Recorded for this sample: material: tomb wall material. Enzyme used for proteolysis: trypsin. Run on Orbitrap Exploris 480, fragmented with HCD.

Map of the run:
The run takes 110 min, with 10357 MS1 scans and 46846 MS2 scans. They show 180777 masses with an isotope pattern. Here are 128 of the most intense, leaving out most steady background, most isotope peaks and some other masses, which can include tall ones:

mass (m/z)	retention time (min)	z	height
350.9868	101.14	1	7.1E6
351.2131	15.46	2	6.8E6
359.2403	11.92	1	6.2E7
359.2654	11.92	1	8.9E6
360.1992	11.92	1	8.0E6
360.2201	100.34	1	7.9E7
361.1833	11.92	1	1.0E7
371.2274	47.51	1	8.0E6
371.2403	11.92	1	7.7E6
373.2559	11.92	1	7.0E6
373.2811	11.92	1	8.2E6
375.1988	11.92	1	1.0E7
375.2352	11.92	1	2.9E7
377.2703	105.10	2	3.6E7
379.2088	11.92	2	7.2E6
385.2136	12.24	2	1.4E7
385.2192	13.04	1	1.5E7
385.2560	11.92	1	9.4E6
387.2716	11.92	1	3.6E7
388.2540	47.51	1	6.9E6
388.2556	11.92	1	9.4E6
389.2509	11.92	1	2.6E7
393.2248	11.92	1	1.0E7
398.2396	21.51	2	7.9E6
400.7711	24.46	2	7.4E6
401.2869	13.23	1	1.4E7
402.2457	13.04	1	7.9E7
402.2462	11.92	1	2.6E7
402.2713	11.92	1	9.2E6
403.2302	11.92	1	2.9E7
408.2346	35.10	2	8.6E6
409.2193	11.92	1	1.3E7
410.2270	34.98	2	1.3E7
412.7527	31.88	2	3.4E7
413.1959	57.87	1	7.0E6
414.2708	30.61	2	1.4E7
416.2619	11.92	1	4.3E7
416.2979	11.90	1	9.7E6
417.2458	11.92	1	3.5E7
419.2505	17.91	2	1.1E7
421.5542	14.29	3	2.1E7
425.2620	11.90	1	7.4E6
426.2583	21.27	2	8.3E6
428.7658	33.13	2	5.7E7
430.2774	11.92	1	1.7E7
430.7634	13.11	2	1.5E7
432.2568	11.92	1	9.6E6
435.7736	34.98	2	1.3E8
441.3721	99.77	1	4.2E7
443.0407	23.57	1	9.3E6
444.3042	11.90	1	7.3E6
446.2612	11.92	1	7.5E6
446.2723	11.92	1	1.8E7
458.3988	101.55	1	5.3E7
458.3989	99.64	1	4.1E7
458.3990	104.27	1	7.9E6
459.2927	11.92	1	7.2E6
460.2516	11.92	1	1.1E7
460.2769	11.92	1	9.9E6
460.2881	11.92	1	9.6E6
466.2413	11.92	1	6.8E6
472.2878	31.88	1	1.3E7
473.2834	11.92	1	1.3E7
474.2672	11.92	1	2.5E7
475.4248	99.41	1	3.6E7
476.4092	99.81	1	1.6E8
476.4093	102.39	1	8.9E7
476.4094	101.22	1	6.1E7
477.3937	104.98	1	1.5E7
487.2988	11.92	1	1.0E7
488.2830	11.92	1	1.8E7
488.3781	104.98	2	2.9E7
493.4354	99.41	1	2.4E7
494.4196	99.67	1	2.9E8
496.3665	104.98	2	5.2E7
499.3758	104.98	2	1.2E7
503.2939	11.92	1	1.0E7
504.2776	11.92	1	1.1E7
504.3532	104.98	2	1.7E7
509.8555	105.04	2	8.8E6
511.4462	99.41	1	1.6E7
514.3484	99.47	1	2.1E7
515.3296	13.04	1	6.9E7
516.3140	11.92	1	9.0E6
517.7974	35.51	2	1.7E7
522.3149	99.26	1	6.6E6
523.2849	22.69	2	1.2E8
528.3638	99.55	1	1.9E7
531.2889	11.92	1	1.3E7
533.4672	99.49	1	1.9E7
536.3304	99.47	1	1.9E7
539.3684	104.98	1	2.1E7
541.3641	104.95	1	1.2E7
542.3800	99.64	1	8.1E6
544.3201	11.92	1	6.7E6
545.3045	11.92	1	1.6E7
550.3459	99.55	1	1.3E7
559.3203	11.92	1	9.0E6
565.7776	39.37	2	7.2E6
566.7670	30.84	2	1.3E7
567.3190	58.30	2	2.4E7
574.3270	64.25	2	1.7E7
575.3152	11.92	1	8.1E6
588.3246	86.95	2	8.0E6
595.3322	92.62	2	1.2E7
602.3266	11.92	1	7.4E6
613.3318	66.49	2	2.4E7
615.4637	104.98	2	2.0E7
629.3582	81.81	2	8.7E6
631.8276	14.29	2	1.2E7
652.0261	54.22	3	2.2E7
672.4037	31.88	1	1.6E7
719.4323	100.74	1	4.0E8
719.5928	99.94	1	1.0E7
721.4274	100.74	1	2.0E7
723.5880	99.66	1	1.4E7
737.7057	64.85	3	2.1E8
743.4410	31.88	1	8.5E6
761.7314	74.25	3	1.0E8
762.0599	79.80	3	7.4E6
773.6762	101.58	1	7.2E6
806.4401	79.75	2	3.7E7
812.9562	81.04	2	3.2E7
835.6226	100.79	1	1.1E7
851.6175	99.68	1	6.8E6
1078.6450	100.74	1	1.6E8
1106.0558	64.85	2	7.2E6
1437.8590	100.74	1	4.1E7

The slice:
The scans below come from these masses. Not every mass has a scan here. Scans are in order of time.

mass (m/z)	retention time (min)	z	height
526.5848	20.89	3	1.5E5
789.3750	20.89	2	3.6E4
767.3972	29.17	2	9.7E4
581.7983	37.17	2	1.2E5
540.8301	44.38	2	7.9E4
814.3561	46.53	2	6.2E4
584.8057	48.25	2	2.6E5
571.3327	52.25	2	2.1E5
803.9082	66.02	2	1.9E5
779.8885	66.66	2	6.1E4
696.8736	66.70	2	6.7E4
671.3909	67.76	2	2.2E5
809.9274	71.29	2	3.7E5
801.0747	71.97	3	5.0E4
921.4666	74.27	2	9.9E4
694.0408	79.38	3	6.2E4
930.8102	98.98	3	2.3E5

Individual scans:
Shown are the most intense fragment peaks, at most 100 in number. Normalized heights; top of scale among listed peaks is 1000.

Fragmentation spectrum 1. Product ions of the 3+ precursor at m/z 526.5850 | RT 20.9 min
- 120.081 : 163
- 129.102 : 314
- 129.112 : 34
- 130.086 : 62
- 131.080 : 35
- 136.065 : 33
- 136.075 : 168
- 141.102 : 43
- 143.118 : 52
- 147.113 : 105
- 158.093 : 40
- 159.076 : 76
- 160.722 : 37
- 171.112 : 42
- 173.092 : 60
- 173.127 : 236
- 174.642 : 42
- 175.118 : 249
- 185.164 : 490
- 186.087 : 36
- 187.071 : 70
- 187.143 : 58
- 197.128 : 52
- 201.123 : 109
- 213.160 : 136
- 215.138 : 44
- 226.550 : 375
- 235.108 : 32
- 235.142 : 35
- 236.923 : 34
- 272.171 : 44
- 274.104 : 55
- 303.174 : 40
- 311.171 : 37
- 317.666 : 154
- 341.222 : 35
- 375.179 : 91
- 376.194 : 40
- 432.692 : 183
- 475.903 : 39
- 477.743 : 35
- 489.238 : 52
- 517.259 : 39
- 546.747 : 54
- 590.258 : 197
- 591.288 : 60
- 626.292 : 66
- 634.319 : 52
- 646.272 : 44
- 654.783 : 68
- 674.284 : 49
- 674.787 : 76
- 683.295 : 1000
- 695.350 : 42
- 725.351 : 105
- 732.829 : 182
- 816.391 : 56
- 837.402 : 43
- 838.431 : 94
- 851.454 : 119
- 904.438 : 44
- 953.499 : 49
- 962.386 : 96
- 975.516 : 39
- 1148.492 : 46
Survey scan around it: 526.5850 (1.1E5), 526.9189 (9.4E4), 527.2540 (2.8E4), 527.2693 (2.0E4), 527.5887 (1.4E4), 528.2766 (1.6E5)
Proposed peptides:
1. IVGESLDDDERSSR (0.99)
Ions assigned:
y1: 175.118
y5: 634.319
y5++: 317.666
y6++: 375.179
y7++: 432.692
y9++: 546.747
y10++: 590.258
y11++: 654.783
y12++: 683.295
y13++: 732.829
b2: 213.160
y1-NH3: 158.093
y8-NH3: 962.386
y11-NH3++: 646.272
y12-H2O++: 674.284
y12-NH3++: 674.787
a2: 185.164
internal GE-CO: 159.076
internal SL-CO: 173.127
internal GE: 187.071
internal SL: 201.123
internal GES: 274.104
R immonium: 129.112

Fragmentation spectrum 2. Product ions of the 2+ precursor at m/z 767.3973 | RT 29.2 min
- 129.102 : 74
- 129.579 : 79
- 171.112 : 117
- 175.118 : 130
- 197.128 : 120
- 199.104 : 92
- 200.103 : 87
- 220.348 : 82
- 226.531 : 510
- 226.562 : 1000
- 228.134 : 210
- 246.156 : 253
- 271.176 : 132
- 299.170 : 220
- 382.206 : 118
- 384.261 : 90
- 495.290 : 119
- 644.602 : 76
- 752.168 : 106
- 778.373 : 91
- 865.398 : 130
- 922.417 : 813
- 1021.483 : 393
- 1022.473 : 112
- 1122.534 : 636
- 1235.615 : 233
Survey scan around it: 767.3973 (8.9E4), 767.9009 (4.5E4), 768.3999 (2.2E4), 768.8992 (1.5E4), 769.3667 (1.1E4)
Proposed peptides:
1. VAGALTVGSTTNTDAR (0.99)
Ions assigned:
y1: 175.118
y2: 246.156
y7: 778.373
y8: 865.398
y9: 922.417
y10: 1021.483
y11: 1122.534
y12: 1235.615
b2: 171.112
b3: 228.134
b4: 299.170
b6-H2O: 495.290
a4: 271.176
internal AGA: 200.103

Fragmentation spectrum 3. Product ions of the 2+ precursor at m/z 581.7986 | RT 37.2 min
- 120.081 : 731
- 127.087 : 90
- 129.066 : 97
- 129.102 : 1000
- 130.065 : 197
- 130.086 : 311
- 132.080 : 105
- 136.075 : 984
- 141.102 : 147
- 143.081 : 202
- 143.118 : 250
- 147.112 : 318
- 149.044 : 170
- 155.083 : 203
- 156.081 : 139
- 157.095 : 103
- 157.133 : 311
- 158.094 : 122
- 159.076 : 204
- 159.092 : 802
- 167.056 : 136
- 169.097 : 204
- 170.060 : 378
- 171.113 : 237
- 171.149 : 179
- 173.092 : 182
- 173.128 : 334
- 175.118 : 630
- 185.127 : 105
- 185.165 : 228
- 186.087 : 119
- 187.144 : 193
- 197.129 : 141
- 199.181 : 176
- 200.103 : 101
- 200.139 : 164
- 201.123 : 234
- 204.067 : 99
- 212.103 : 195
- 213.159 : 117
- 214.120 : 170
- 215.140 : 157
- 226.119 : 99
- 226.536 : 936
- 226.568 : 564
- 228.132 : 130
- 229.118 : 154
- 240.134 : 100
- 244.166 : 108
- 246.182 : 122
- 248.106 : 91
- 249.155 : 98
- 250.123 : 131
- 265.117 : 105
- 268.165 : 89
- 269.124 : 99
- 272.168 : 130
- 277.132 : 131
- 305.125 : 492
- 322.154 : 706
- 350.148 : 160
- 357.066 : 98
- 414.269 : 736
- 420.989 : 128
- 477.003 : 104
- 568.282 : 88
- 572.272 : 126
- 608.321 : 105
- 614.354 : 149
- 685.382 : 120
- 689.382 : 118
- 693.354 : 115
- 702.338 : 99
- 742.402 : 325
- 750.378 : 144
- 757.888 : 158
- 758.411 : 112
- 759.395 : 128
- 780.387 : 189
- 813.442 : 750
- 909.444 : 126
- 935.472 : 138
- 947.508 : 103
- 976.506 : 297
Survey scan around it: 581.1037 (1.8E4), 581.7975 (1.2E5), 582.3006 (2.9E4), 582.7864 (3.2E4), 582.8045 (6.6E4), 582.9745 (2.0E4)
Proposed peptides:
1. WYAGAAEPAVK (0.99)
Ions assigned:
y1: 147.112
y2: 246.182
y4: 414.269
y6: 614.354
y7: 685.382
y8: 742.402
y9: 813.442
y10: 976.506
b2: 350.148
y1-H2O: 129.102
y1-NH3: 130.086
a2: 322.154
internal AGA: 200.103
internal PAV: 268.165
Y immonium: 136.075
W immonium: 159.092

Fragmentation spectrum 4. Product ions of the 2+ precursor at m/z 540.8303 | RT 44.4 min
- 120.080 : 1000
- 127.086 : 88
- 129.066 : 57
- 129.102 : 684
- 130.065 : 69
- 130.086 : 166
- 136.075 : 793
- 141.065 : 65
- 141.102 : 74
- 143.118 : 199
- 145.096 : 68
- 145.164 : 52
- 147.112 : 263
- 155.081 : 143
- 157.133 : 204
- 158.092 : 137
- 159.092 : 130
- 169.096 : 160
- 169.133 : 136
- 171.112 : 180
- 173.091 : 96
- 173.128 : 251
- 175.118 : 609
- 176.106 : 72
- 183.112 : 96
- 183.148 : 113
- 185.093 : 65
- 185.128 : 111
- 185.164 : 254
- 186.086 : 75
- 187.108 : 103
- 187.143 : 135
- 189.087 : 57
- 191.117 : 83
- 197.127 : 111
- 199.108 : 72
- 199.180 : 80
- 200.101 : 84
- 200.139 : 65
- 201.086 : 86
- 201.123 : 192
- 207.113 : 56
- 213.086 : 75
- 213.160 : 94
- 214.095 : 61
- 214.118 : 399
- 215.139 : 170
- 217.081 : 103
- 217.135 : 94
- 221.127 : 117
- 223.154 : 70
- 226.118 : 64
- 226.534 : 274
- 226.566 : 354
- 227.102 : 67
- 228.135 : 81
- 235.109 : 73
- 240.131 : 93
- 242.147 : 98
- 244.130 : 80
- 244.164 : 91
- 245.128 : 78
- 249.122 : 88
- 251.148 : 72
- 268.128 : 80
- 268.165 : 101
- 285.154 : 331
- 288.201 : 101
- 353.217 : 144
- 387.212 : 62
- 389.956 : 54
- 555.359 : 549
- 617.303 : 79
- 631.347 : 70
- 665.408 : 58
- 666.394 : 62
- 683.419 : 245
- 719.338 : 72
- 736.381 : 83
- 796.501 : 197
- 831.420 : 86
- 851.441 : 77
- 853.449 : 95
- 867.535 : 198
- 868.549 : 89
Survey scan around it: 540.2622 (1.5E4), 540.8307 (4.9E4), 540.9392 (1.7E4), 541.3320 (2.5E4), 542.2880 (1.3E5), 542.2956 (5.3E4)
Proposed peptides:
1. VNAIQPGLIR (0.99)
Ions assigned:
y1: 175.118
y2: 288.201
y5: 555.359
y6: 683.419
y7: 796.501
y8: 867.535
b2: 214.118
b3: 285.154
y1-NH3: 158.092
y6-NH3: 666.394
b3-NH3: 268.128
internal PGL: 268.165

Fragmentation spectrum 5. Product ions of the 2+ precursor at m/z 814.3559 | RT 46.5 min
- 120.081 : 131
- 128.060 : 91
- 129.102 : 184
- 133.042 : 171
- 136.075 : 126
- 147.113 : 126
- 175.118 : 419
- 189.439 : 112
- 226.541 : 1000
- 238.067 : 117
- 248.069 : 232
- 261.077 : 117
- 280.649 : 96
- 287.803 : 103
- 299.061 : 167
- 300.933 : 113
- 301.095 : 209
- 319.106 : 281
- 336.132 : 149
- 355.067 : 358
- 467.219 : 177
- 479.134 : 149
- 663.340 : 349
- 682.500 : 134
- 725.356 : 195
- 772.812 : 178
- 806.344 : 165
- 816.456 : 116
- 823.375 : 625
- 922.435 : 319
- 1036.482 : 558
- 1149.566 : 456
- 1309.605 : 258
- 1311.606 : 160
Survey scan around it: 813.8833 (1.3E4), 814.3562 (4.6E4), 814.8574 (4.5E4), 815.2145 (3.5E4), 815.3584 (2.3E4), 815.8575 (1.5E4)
Proposed peptides:
1. C(+57.02)SAC(+57.02)LNVC(+57.02)PVYER (0.99)
Ions assigned:
y1: 175.118
y3: 467.219
y5: 663.340
y6: 823.375
y7: 922.435
y8: 1036.482
y9: 1149.566
y10: 1309.605
b2: 248.069
b3: 319.106
b4: 479.134
y6-NH3: 806.344
b3-H2O: 301.095
a1: 133.042
Y immonium: 136.075

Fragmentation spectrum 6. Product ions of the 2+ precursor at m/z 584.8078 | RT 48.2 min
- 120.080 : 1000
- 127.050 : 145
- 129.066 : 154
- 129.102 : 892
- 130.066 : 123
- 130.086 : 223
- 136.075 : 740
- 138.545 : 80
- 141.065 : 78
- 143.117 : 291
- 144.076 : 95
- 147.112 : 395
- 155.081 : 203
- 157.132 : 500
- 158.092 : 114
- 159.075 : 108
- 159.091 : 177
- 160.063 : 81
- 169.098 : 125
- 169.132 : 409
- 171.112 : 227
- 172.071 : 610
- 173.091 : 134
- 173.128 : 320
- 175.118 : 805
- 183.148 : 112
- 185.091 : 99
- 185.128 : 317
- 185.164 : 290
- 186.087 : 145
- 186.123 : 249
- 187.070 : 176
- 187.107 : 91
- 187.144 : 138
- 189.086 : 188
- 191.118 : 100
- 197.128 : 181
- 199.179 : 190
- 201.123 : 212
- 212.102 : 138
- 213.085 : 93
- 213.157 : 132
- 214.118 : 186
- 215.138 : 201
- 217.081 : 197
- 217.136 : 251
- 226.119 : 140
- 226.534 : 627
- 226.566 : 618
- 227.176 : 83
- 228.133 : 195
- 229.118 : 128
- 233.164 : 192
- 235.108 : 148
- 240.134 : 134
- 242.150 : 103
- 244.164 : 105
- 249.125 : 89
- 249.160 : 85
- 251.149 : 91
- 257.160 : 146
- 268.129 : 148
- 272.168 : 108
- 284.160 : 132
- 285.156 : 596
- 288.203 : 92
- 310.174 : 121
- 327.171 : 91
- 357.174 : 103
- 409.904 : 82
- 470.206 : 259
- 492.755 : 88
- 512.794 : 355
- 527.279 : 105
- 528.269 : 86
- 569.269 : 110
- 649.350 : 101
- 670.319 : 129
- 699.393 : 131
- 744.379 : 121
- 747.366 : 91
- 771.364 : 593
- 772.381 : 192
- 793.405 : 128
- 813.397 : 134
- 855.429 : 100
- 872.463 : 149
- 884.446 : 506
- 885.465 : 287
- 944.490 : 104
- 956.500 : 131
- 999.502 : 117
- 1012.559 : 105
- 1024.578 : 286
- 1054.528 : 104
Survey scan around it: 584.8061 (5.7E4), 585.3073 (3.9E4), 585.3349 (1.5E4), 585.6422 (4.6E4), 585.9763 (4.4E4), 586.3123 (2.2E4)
Proposed peptides:
1. NGLLTTVC(+57.02)YK (0.99)
Ions assigned:
y1: 147.112
y2: 310.174
y3: 470.206
y4: 569.269
y5: 670.319
y6: 771.364
y7: 884.446
b2: 172.071
b3: 285.156
b7: 699.393
y1-H2O: 129.102
y1-NH3: 130.086
b3-NH3: 268.129
a2: 144.076
a3: 257.160
Y immonium: 136.075

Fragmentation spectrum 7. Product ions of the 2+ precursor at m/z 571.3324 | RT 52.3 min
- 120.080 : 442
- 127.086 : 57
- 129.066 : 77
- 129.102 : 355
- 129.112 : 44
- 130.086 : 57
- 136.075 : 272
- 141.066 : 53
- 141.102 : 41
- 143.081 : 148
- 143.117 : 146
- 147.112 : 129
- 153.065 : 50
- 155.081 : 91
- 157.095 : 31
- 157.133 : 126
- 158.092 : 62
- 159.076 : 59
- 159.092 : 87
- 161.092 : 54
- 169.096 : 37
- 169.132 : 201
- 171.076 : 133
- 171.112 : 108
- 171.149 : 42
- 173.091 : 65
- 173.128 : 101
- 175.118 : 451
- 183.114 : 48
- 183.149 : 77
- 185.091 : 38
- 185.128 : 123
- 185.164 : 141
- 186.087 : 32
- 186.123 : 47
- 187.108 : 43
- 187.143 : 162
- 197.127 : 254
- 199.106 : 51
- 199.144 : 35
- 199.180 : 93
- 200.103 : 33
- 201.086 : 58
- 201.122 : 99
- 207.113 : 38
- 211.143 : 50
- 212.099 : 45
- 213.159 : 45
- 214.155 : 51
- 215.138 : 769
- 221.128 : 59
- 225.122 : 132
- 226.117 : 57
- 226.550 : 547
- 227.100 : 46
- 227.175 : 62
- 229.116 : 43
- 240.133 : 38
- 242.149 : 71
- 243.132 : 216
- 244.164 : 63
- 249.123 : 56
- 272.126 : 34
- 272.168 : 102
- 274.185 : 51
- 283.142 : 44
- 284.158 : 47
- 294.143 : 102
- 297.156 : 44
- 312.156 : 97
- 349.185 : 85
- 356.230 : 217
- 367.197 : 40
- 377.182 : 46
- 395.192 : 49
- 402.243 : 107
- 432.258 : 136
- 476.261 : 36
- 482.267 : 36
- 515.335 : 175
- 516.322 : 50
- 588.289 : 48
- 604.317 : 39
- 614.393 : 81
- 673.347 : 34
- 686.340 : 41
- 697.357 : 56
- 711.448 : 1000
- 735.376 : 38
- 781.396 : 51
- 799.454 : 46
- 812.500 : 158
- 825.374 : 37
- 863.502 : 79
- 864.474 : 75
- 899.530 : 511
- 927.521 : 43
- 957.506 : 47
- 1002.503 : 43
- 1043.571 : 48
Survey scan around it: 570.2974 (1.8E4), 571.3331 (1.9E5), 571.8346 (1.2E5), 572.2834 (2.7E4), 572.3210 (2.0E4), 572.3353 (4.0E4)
Proposed peptides:
1. ELSTPVLQVR (0.99)
Ions assigned:
y1: 175.118
y2: 274.185
y3: 402.243
y4: 515.335
y5: 614.393
y6: 711.448
y6++: 356.230
y7: 812.500
y8: 899.530
b2: 243.132
y1-NH3: 158.092
b2-H2O: 225.122
b3-H2O: 312.156
a2: 215.138
R immonium: 129.112

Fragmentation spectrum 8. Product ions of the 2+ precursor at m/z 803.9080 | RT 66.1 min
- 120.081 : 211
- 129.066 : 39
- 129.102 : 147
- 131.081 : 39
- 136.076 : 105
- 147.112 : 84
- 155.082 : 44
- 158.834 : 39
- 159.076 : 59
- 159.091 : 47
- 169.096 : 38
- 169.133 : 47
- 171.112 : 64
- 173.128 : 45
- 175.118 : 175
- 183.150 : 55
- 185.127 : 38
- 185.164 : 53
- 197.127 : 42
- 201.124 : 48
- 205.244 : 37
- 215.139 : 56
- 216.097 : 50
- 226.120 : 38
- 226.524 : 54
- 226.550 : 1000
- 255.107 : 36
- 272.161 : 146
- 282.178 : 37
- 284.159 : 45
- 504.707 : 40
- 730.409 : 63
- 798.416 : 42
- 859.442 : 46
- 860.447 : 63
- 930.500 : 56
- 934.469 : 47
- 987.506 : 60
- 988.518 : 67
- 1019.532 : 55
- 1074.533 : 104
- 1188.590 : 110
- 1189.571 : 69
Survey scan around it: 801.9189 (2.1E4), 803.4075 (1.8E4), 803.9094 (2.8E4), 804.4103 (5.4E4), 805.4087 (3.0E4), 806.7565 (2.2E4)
Proposed peptides:
1. SALFNSGAEAVENAVK (0.99)
Ions assigned:
y1: 147.112
y7: 730.409
y8: 859.442
y9: 930.500
y10: 987.506
y11: 1074.533
y12: 1188.590
b2: 159.076
b3: 272.161
y1-H2O: 129.102
a2: 131.081
internal SGA: 216.097
F immonium: 120.081
y10 M+1: 988.518

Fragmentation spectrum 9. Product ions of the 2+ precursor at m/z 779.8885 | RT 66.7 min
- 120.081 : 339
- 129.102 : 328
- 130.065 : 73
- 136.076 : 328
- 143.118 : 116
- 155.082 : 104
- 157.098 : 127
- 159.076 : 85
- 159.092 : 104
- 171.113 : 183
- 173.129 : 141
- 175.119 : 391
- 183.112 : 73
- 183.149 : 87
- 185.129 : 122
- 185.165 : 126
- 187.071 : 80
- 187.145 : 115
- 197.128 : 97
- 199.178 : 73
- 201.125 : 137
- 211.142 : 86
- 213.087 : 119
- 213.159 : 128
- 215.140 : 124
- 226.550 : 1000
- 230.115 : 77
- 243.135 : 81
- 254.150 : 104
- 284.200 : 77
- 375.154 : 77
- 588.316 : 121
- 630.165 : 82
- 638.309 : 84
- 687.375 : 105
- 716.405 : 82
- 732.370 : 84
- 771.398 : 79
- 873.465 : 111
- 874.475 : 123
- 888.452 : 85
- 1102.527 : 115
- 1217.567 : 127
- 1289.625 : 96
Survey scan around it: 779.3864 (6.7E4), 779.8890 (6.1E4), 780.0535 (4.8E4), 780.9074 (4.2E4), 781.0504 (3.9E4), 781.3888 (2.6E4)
Proposed peptides:
1. IGVADNDWVEAVNR isolated at M+1 (0.99)
Ions assigned:
y1: 175.119
y5: 588.316
y6: 687.375
y7: 873.465
y9: 1102.527
y10: 1217.567
b2: 171.113
a2: 143.118
W immonium: 159.092
y7 M+1: 874.475

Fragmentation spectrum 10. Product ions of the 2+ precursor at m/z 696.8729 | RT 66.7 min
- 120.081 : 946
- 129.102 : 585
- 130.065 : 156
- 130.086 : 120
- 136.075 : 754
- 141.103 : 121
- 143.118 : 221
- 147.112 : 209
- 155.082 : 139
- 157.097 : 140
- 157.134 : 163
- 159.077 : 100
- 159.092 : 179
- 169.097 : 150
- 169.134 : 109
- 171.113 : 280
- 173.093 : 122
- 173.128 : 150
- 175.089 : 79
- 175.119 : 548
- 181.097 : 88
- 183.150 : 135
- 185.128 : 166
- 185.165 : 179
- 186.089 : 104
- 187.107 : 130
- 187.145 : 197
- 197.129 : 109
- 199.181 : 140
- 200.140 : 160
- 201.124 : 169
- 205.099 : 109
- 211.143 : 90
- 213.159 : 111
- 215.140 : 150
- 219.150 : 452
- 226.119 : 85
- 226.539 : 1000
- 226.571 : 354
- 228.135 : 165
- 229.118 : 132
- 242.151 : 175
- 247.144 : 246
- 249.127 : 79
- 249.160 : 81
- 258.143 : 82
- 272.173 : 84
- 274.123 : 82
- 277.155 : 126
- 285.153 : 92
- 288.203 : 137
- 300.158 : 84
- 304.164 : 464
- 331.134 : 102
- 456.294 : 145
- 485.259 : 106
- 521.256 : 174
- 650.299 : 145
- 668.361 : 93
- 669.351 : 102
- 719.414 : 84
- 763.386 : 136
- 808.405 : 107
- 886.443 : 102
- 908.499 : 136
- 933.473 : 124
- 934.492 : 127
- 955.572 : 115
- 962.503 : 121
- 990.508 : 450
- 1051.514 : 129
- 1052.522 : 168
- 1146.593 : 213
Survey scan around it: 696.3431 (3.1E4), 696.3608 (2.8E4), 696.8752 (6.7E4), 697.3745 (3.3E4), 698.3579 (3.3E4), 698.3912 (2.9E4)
Proposed peptides:
1. VFGVGGLLESSAEK (0.50)
2. VFGVGGLIESSAEK (0.50)
I/L variants: identical fragment masses.
Ions assigned (best match):
y1: 147.112
y5: 521.256
y6: 650.299
y7: 763.386
y10: 990.508
y12: 1146.593
b2: 247.144
b3: 304.164
y1-H2O: 129.102
y1-NH3: 130.086
y2-H2O: 258.143
a2: 219.150
internal GGL: 228.135
F immonium: 120.081

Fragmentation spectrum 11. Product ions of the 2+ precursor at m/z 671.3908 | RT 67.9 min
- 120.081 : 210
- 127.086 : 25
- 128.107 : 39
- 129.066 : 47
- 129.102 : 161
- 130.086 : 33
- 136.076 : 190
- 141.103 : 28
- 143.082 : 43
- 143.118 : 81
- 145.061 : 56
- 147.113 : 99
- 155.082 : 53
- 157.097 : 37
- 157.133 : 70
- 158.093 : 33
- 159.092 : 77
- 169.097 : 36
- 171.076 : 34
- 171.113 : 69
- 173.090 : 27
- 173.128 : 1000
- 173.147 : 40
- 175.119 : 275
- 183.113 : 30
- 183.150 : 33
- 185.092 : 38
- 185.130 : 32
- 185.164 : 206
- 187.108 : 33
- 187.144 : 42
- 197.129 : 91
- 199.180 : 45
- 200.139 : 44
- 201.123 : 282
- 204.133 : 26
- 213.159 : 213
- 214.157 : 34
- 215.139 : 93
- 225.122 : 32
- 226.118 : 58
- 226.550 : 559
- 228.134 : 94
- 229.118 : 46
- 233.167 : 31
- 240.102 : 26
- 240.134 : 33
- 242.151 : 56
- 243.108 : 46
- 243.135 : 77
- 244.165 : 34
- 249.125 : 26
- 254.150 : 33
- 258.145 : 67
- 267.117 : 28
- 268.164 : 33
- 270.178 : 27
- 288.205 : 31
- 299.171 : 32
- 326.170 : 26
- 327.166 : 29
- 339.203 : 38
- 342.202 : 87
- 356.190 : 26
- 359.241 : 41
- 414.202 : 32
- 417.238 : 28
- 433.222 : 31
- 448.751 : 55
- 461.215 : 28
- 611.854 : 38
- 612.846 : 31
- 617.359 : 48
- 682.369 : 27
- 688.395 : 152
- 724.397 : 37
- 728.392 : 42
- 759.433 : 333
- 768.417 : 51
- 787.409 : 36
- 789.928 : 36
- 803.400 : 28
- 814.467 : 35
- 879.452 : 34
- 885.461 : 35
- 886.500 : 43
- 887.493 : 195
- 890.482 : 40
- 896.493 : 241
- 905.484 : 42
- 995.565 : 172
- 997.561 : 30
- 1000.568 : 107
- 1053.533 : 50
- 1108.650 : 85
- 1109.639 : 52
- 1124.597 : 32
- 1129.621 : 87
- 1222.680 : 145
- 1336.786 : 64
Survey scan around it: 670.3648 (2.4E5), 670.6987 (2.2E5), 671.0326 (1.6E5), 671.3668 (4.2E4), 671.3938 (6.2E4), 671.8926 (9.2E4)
Proposed peptides:
1. VLELQAATVLER (0.99)
Ions assigned:
y1: 175.119
y3: 417.238
y5: 617.359
y6: 688.395
y7: 759.433
y8: 887.493
y9: 1000.568
y10: 1129.621
b2: 213.159
b3: 342.202
y1-NH3: 158.093
y11-H2O++: 612.846
a2: 185.164
Looks chimeric with: SLGSSNQINIVHATVEALR [z=3] - b2 201.123, b3 258.145, y3 359.241, y8 896.493, y9 995.565, y10 1108.650, y11 1222.680

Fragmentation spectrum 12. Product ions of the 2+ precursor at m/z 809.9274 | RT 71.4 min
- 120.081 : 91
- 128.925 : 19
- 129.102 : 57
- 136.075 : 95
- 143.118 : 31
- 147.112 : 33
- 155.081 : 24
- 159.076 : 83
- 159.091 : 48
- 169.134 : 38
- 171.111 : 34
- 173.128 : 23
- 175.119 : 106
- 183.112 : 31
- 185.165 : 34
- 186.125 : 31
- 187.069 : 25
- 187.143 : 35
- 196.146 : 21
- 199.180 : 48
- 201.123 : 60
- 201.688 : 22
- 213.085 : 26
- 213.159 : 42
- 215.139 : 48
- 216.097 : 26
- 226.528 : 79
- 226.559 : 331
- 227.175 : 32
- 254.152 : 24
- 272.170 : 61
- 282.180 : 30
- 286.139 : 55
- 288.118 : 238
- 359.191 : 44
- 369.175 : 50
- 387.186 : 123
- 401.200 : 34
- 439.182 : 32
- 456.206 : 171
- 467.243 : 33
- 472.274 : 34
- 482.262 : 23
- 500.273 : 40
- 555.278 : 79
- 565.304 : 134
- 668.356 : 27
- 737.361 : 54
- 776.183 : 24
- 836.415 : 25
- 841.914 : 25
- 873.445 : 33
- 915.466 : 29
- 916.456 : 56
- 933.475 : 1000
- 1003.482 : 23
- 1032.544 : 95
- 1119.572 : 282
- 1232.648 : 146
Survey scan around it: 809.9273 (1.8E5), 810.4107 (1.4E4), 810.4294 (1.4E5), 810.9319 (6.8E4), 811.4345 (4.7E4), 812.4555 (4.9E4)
Proposed peptides:
1. TGEVLSVPVGDGYLGR (0.99)
Ions assigned:
y1: 175.119
y5: 565.304
y7: 737.361
y8: 836.415
y9: 933.475
y9++: 467.243
y10: 1032.544
y11: 1119.572
y12: 1232.648
b2: 159.076
b3: 288.118
b4: 387.186
b5: 500.273
y9-H2O: 915.466
y9-NH3: 916.456
b4-H2O: 369.175
b5-H2O: 482.262
b7-H2O: 668.356
a4: 359.191
a5: 472.274
internal LG-CO: 143.118
internal LG: 171.111
internal LS-CO: 173.128
internal LS-H2O: 183.112
internal VL-CO: 185.165
internal GE: 187.069
internal LS: 201.123
internal VL: 213.159
internal GEV: 286.139
Y immonium: 136.075

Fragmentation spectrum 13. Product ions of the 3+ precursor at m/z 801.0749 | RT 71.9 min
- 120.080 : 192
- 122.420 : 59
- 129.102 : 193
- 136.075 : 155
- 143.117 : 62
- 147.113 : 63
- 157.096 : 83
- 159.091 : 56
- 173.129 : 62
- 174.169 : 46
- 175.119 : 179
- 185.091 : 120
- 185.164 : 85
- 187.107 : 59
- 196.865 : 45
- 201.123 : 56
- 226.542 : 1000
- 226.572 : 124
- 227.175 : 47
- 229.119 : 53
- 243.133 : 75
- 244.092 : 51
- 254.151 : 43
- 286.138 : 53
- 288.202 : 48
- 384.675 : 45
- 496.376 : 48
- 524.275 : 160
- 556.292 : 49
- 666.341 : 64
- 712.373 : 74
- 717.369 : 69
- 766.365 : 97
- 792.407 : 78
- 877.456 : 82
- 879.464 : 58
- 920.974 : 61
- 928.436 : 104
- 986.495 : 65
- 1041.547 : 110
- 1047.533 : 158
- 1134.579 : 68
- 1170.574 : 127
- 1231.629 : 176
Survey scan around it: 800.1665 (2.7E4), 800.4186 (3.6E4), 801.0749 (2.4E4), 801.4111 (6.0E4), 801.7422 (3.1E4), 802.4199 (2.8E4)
Proposed peptides:
1. ALAHYGVTDLEPSPALEEAVYR (0.90)
Ions assigned:
y1: 175.119
y6: 766.365
y7: 879.464
y9: 1047.533
y9++: 524.275
y10: 1134.579
y11: 1231.629
b5: 556.292
b7: 712.373
b9: 928.436
b10: 1041.547
b11: 1170.574
b14-H2O++: 717.369
Y immonium: 136.075

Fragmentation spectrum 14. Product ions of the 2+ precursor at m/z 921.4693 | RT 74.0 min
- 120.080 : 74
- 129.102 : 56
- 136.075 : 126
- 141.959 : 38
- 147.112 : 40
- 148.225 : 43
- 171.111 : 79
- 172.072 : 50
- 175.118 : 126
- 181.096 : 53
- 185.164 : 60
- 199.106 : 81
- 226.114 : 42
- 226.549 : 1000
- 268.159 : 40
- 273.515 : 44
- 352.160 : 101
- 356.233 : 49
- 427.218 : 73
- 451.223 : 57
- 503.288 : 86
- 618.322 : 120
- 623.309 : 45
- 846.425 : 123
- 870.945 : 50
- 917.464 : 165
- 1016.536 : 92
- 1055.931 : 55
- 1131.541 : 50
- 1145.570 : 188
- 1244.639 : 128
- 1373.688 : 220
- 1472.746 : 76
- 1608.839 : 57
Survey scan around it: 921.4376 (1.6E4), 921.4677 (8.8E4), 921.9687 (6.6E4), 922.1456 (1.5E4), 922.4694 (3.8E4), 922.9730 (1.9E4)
Proposed peptides:
1. GNPTVEVEVALDDGSLAR (0.99)
Ions assigned:
y1: 175.118
y5: 503.288
y6: 618.322
y8: 846.425
y9: 917.464
y10: 1016.536
y11: 1145.570
y12: 1244.639
y13: 1373.688
y14: 1472.746
b2: 172.072
b4-H2O: 352.160
b5-H2O: 451.223
internal VA: 171.111
internal PT-H2O: 181.096
internal PT: 199.106
internal PTVE: 427.218

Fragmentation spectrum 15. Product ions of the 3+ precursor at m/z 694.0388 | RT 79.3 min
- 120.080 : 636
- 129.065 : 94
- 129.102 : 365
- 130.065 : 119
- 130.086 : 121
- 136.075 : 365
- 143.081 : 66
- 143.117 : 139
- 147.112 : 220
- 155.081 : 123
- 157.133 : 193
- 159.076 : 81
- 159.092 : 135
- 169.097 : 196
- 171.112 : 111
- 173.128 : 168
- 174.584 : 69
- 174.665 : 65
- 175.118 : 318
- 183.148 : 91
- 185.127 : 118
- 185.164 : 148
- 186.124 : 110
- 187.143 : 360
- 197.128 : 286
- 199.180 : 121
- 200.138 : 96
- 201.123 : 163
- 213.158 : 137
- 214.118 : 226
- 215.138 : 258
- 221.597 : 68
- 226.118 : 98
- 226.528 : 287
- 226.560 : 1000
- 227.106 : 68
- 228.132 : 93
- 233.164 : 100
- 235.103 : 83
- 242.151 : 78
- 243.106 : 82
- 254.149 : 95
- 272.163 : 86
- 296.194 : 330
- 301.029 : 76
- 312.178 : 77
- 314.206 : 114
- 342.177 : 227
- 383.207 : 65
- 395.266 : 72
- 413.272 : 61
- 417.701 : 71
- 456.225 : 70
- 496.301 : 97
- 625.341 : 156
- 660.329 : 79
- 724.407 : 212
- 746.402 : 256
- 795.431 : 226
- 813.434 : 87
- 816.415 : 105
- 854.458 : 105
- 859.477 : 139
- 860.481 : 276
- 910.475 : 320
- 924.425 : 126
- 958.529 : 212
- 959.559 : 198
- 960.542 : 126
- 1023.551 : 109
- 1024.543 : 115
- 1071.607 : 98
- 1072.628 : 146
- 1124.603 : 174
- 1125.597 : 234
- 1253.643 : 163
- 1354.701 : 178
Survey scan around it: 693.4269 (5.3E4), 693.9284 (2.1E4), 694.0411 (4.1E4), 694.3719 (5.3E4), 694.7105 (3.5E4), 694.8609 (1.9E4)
Proposed peptides:
1. VNQIGTLTETLDAVELAHR (0.99)
Ions assigned:
y1: 175.118
y2: 312.178
y4: 496.301
y5: 625.341
y6: 724.407
y8: 910.475
y9: 1023.551
y10: 1124.603
y11: 1253.643
y12: 1354.701
y15++: 813.434
b2: 214.118
b3: 342.177
a2: 186.124
y10 M+1: 1125.597

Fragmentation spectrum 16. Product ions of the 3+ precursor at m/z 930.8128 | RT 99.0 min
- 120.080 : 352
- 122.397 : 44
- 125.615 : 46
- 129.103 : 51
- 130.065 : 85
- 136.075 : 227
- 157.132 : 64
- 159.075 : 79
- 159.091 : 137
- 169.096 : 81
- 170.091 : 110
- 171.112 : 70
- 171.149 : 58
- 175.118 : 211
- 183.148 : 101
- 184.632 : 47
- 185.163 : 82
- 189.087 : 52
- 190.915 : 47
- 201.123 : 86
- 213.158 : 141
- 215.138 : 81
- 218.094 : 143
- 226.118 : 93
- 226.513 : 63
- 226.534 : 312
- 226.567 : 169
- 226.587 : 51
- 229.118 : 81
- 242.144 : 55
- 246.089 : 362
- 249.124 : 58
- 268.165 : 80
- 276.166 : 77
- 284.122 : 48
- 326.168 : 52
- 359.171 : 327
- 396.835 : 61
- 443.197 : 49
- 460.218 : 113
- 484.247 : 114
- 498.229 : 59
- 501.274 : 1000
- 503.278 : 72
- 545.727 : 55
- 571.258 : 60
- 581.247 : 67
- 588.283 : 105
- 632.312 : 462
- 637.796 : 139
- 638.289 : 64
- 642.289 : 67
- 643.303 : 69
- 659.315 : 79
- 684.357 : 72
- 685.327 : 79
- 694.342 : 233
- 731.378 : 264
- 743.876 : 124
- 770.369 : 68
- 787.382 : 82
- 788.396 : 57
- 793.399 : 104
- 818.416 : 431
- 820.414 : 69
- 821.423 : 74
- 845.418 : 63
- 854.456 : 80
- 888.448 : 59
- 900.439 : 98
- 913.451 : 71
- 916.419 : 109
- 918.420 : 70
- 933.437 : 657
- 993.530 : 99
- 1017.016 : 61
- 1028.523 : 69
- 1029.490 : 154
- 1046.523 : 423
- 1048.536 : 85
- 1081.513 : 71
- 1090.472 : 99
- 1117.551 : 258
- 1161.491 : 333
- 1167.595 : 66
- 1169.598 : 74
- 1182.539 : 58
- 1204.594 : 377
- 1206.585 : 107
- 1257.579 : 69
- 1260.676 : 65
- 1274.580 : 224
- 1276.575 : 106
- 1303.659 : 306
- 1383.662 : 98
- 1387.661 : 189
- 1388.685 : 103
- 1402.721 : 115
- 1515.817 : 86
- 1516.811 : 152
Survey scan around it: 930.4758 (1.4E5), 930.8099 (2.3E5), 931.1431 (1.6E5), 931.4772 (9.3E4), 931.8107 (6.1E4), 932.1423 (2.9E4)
Proposed peptides:
1. NMITGAAQMDGAILVVSALDSVMPQTR isolated at M+1 (0.90)
Ions assigned:
y1: 175.118
y2: 276.166
y4: 501.274
y5: 632.312
y6: 731.378
y7: 818.416
y8: 933.437
y9: 1046.523
y10: 1117.551
y11: 1204.594
y12: 1303.659
y13: 1402.721
y14: 1515.817
b2: 246.089
b3: 359.171
b4: 460.218
b6: 588.283
b7: 659.315
b8: 787.382
b9: 918.420
b11: 1090.472
b12: 1161.491
b13: 1274.580
b14: 1387.661
y4-NH3: 484.247
y8-NH3: 916.419
y9-H2O: 1028.523
y9-NH3: 1029.490
b4-NH3: 443.197
b6-NH3: 571.258
b7-NH3: 642.289
a2: 218.094
internal TG: 159.075
internal LV-CO: 185.163
internal LD-CO: 201.123
internal LV: 213.158
internal IT: 215.138
internal PQ: 226.118
internal LD: 229.118
y14 M+1: 1516.811

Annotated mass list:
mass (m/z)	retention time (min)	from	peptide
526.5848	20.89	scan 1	IVGESLDDDERSSR
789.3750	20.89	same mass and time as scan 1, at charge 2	IVGESLDDDERSSR
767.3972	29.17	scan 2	VAGALTVGSTTNTDAR
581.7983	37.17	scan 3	WYAGAAEPAVK
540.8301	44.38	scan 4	VNAIQPGLIR
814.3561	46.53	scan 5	C(+57.02)SAC(+57.02)LNVC(+57.02)PVYER
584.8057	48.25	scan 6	NGLLTTVC(+57.02)YK
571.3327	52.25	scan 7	ELSTPVLQVR
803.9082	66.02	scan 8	SALFNSGAEAVENAVK
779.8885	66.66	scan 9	IGVADNDWVEAVNR isolated at M+1
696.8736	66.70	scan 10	VFGVGGLLESSAEK (I or L uncertain)
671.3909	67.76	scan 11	VLELQAATVLER
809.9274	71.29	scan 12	TGEVLSVPVGDGYLGR
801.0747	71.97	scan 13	ALAHYGVTDLEPSPALEEAVYR
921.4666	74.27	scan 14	GNPTVEVEVALDDGSLAR
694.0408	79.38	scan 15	VNQIGTLTETLDAVELAHR
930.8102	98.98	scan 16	NMITGAAQMDGAILVVSALDSVMPQTR isolated at M+1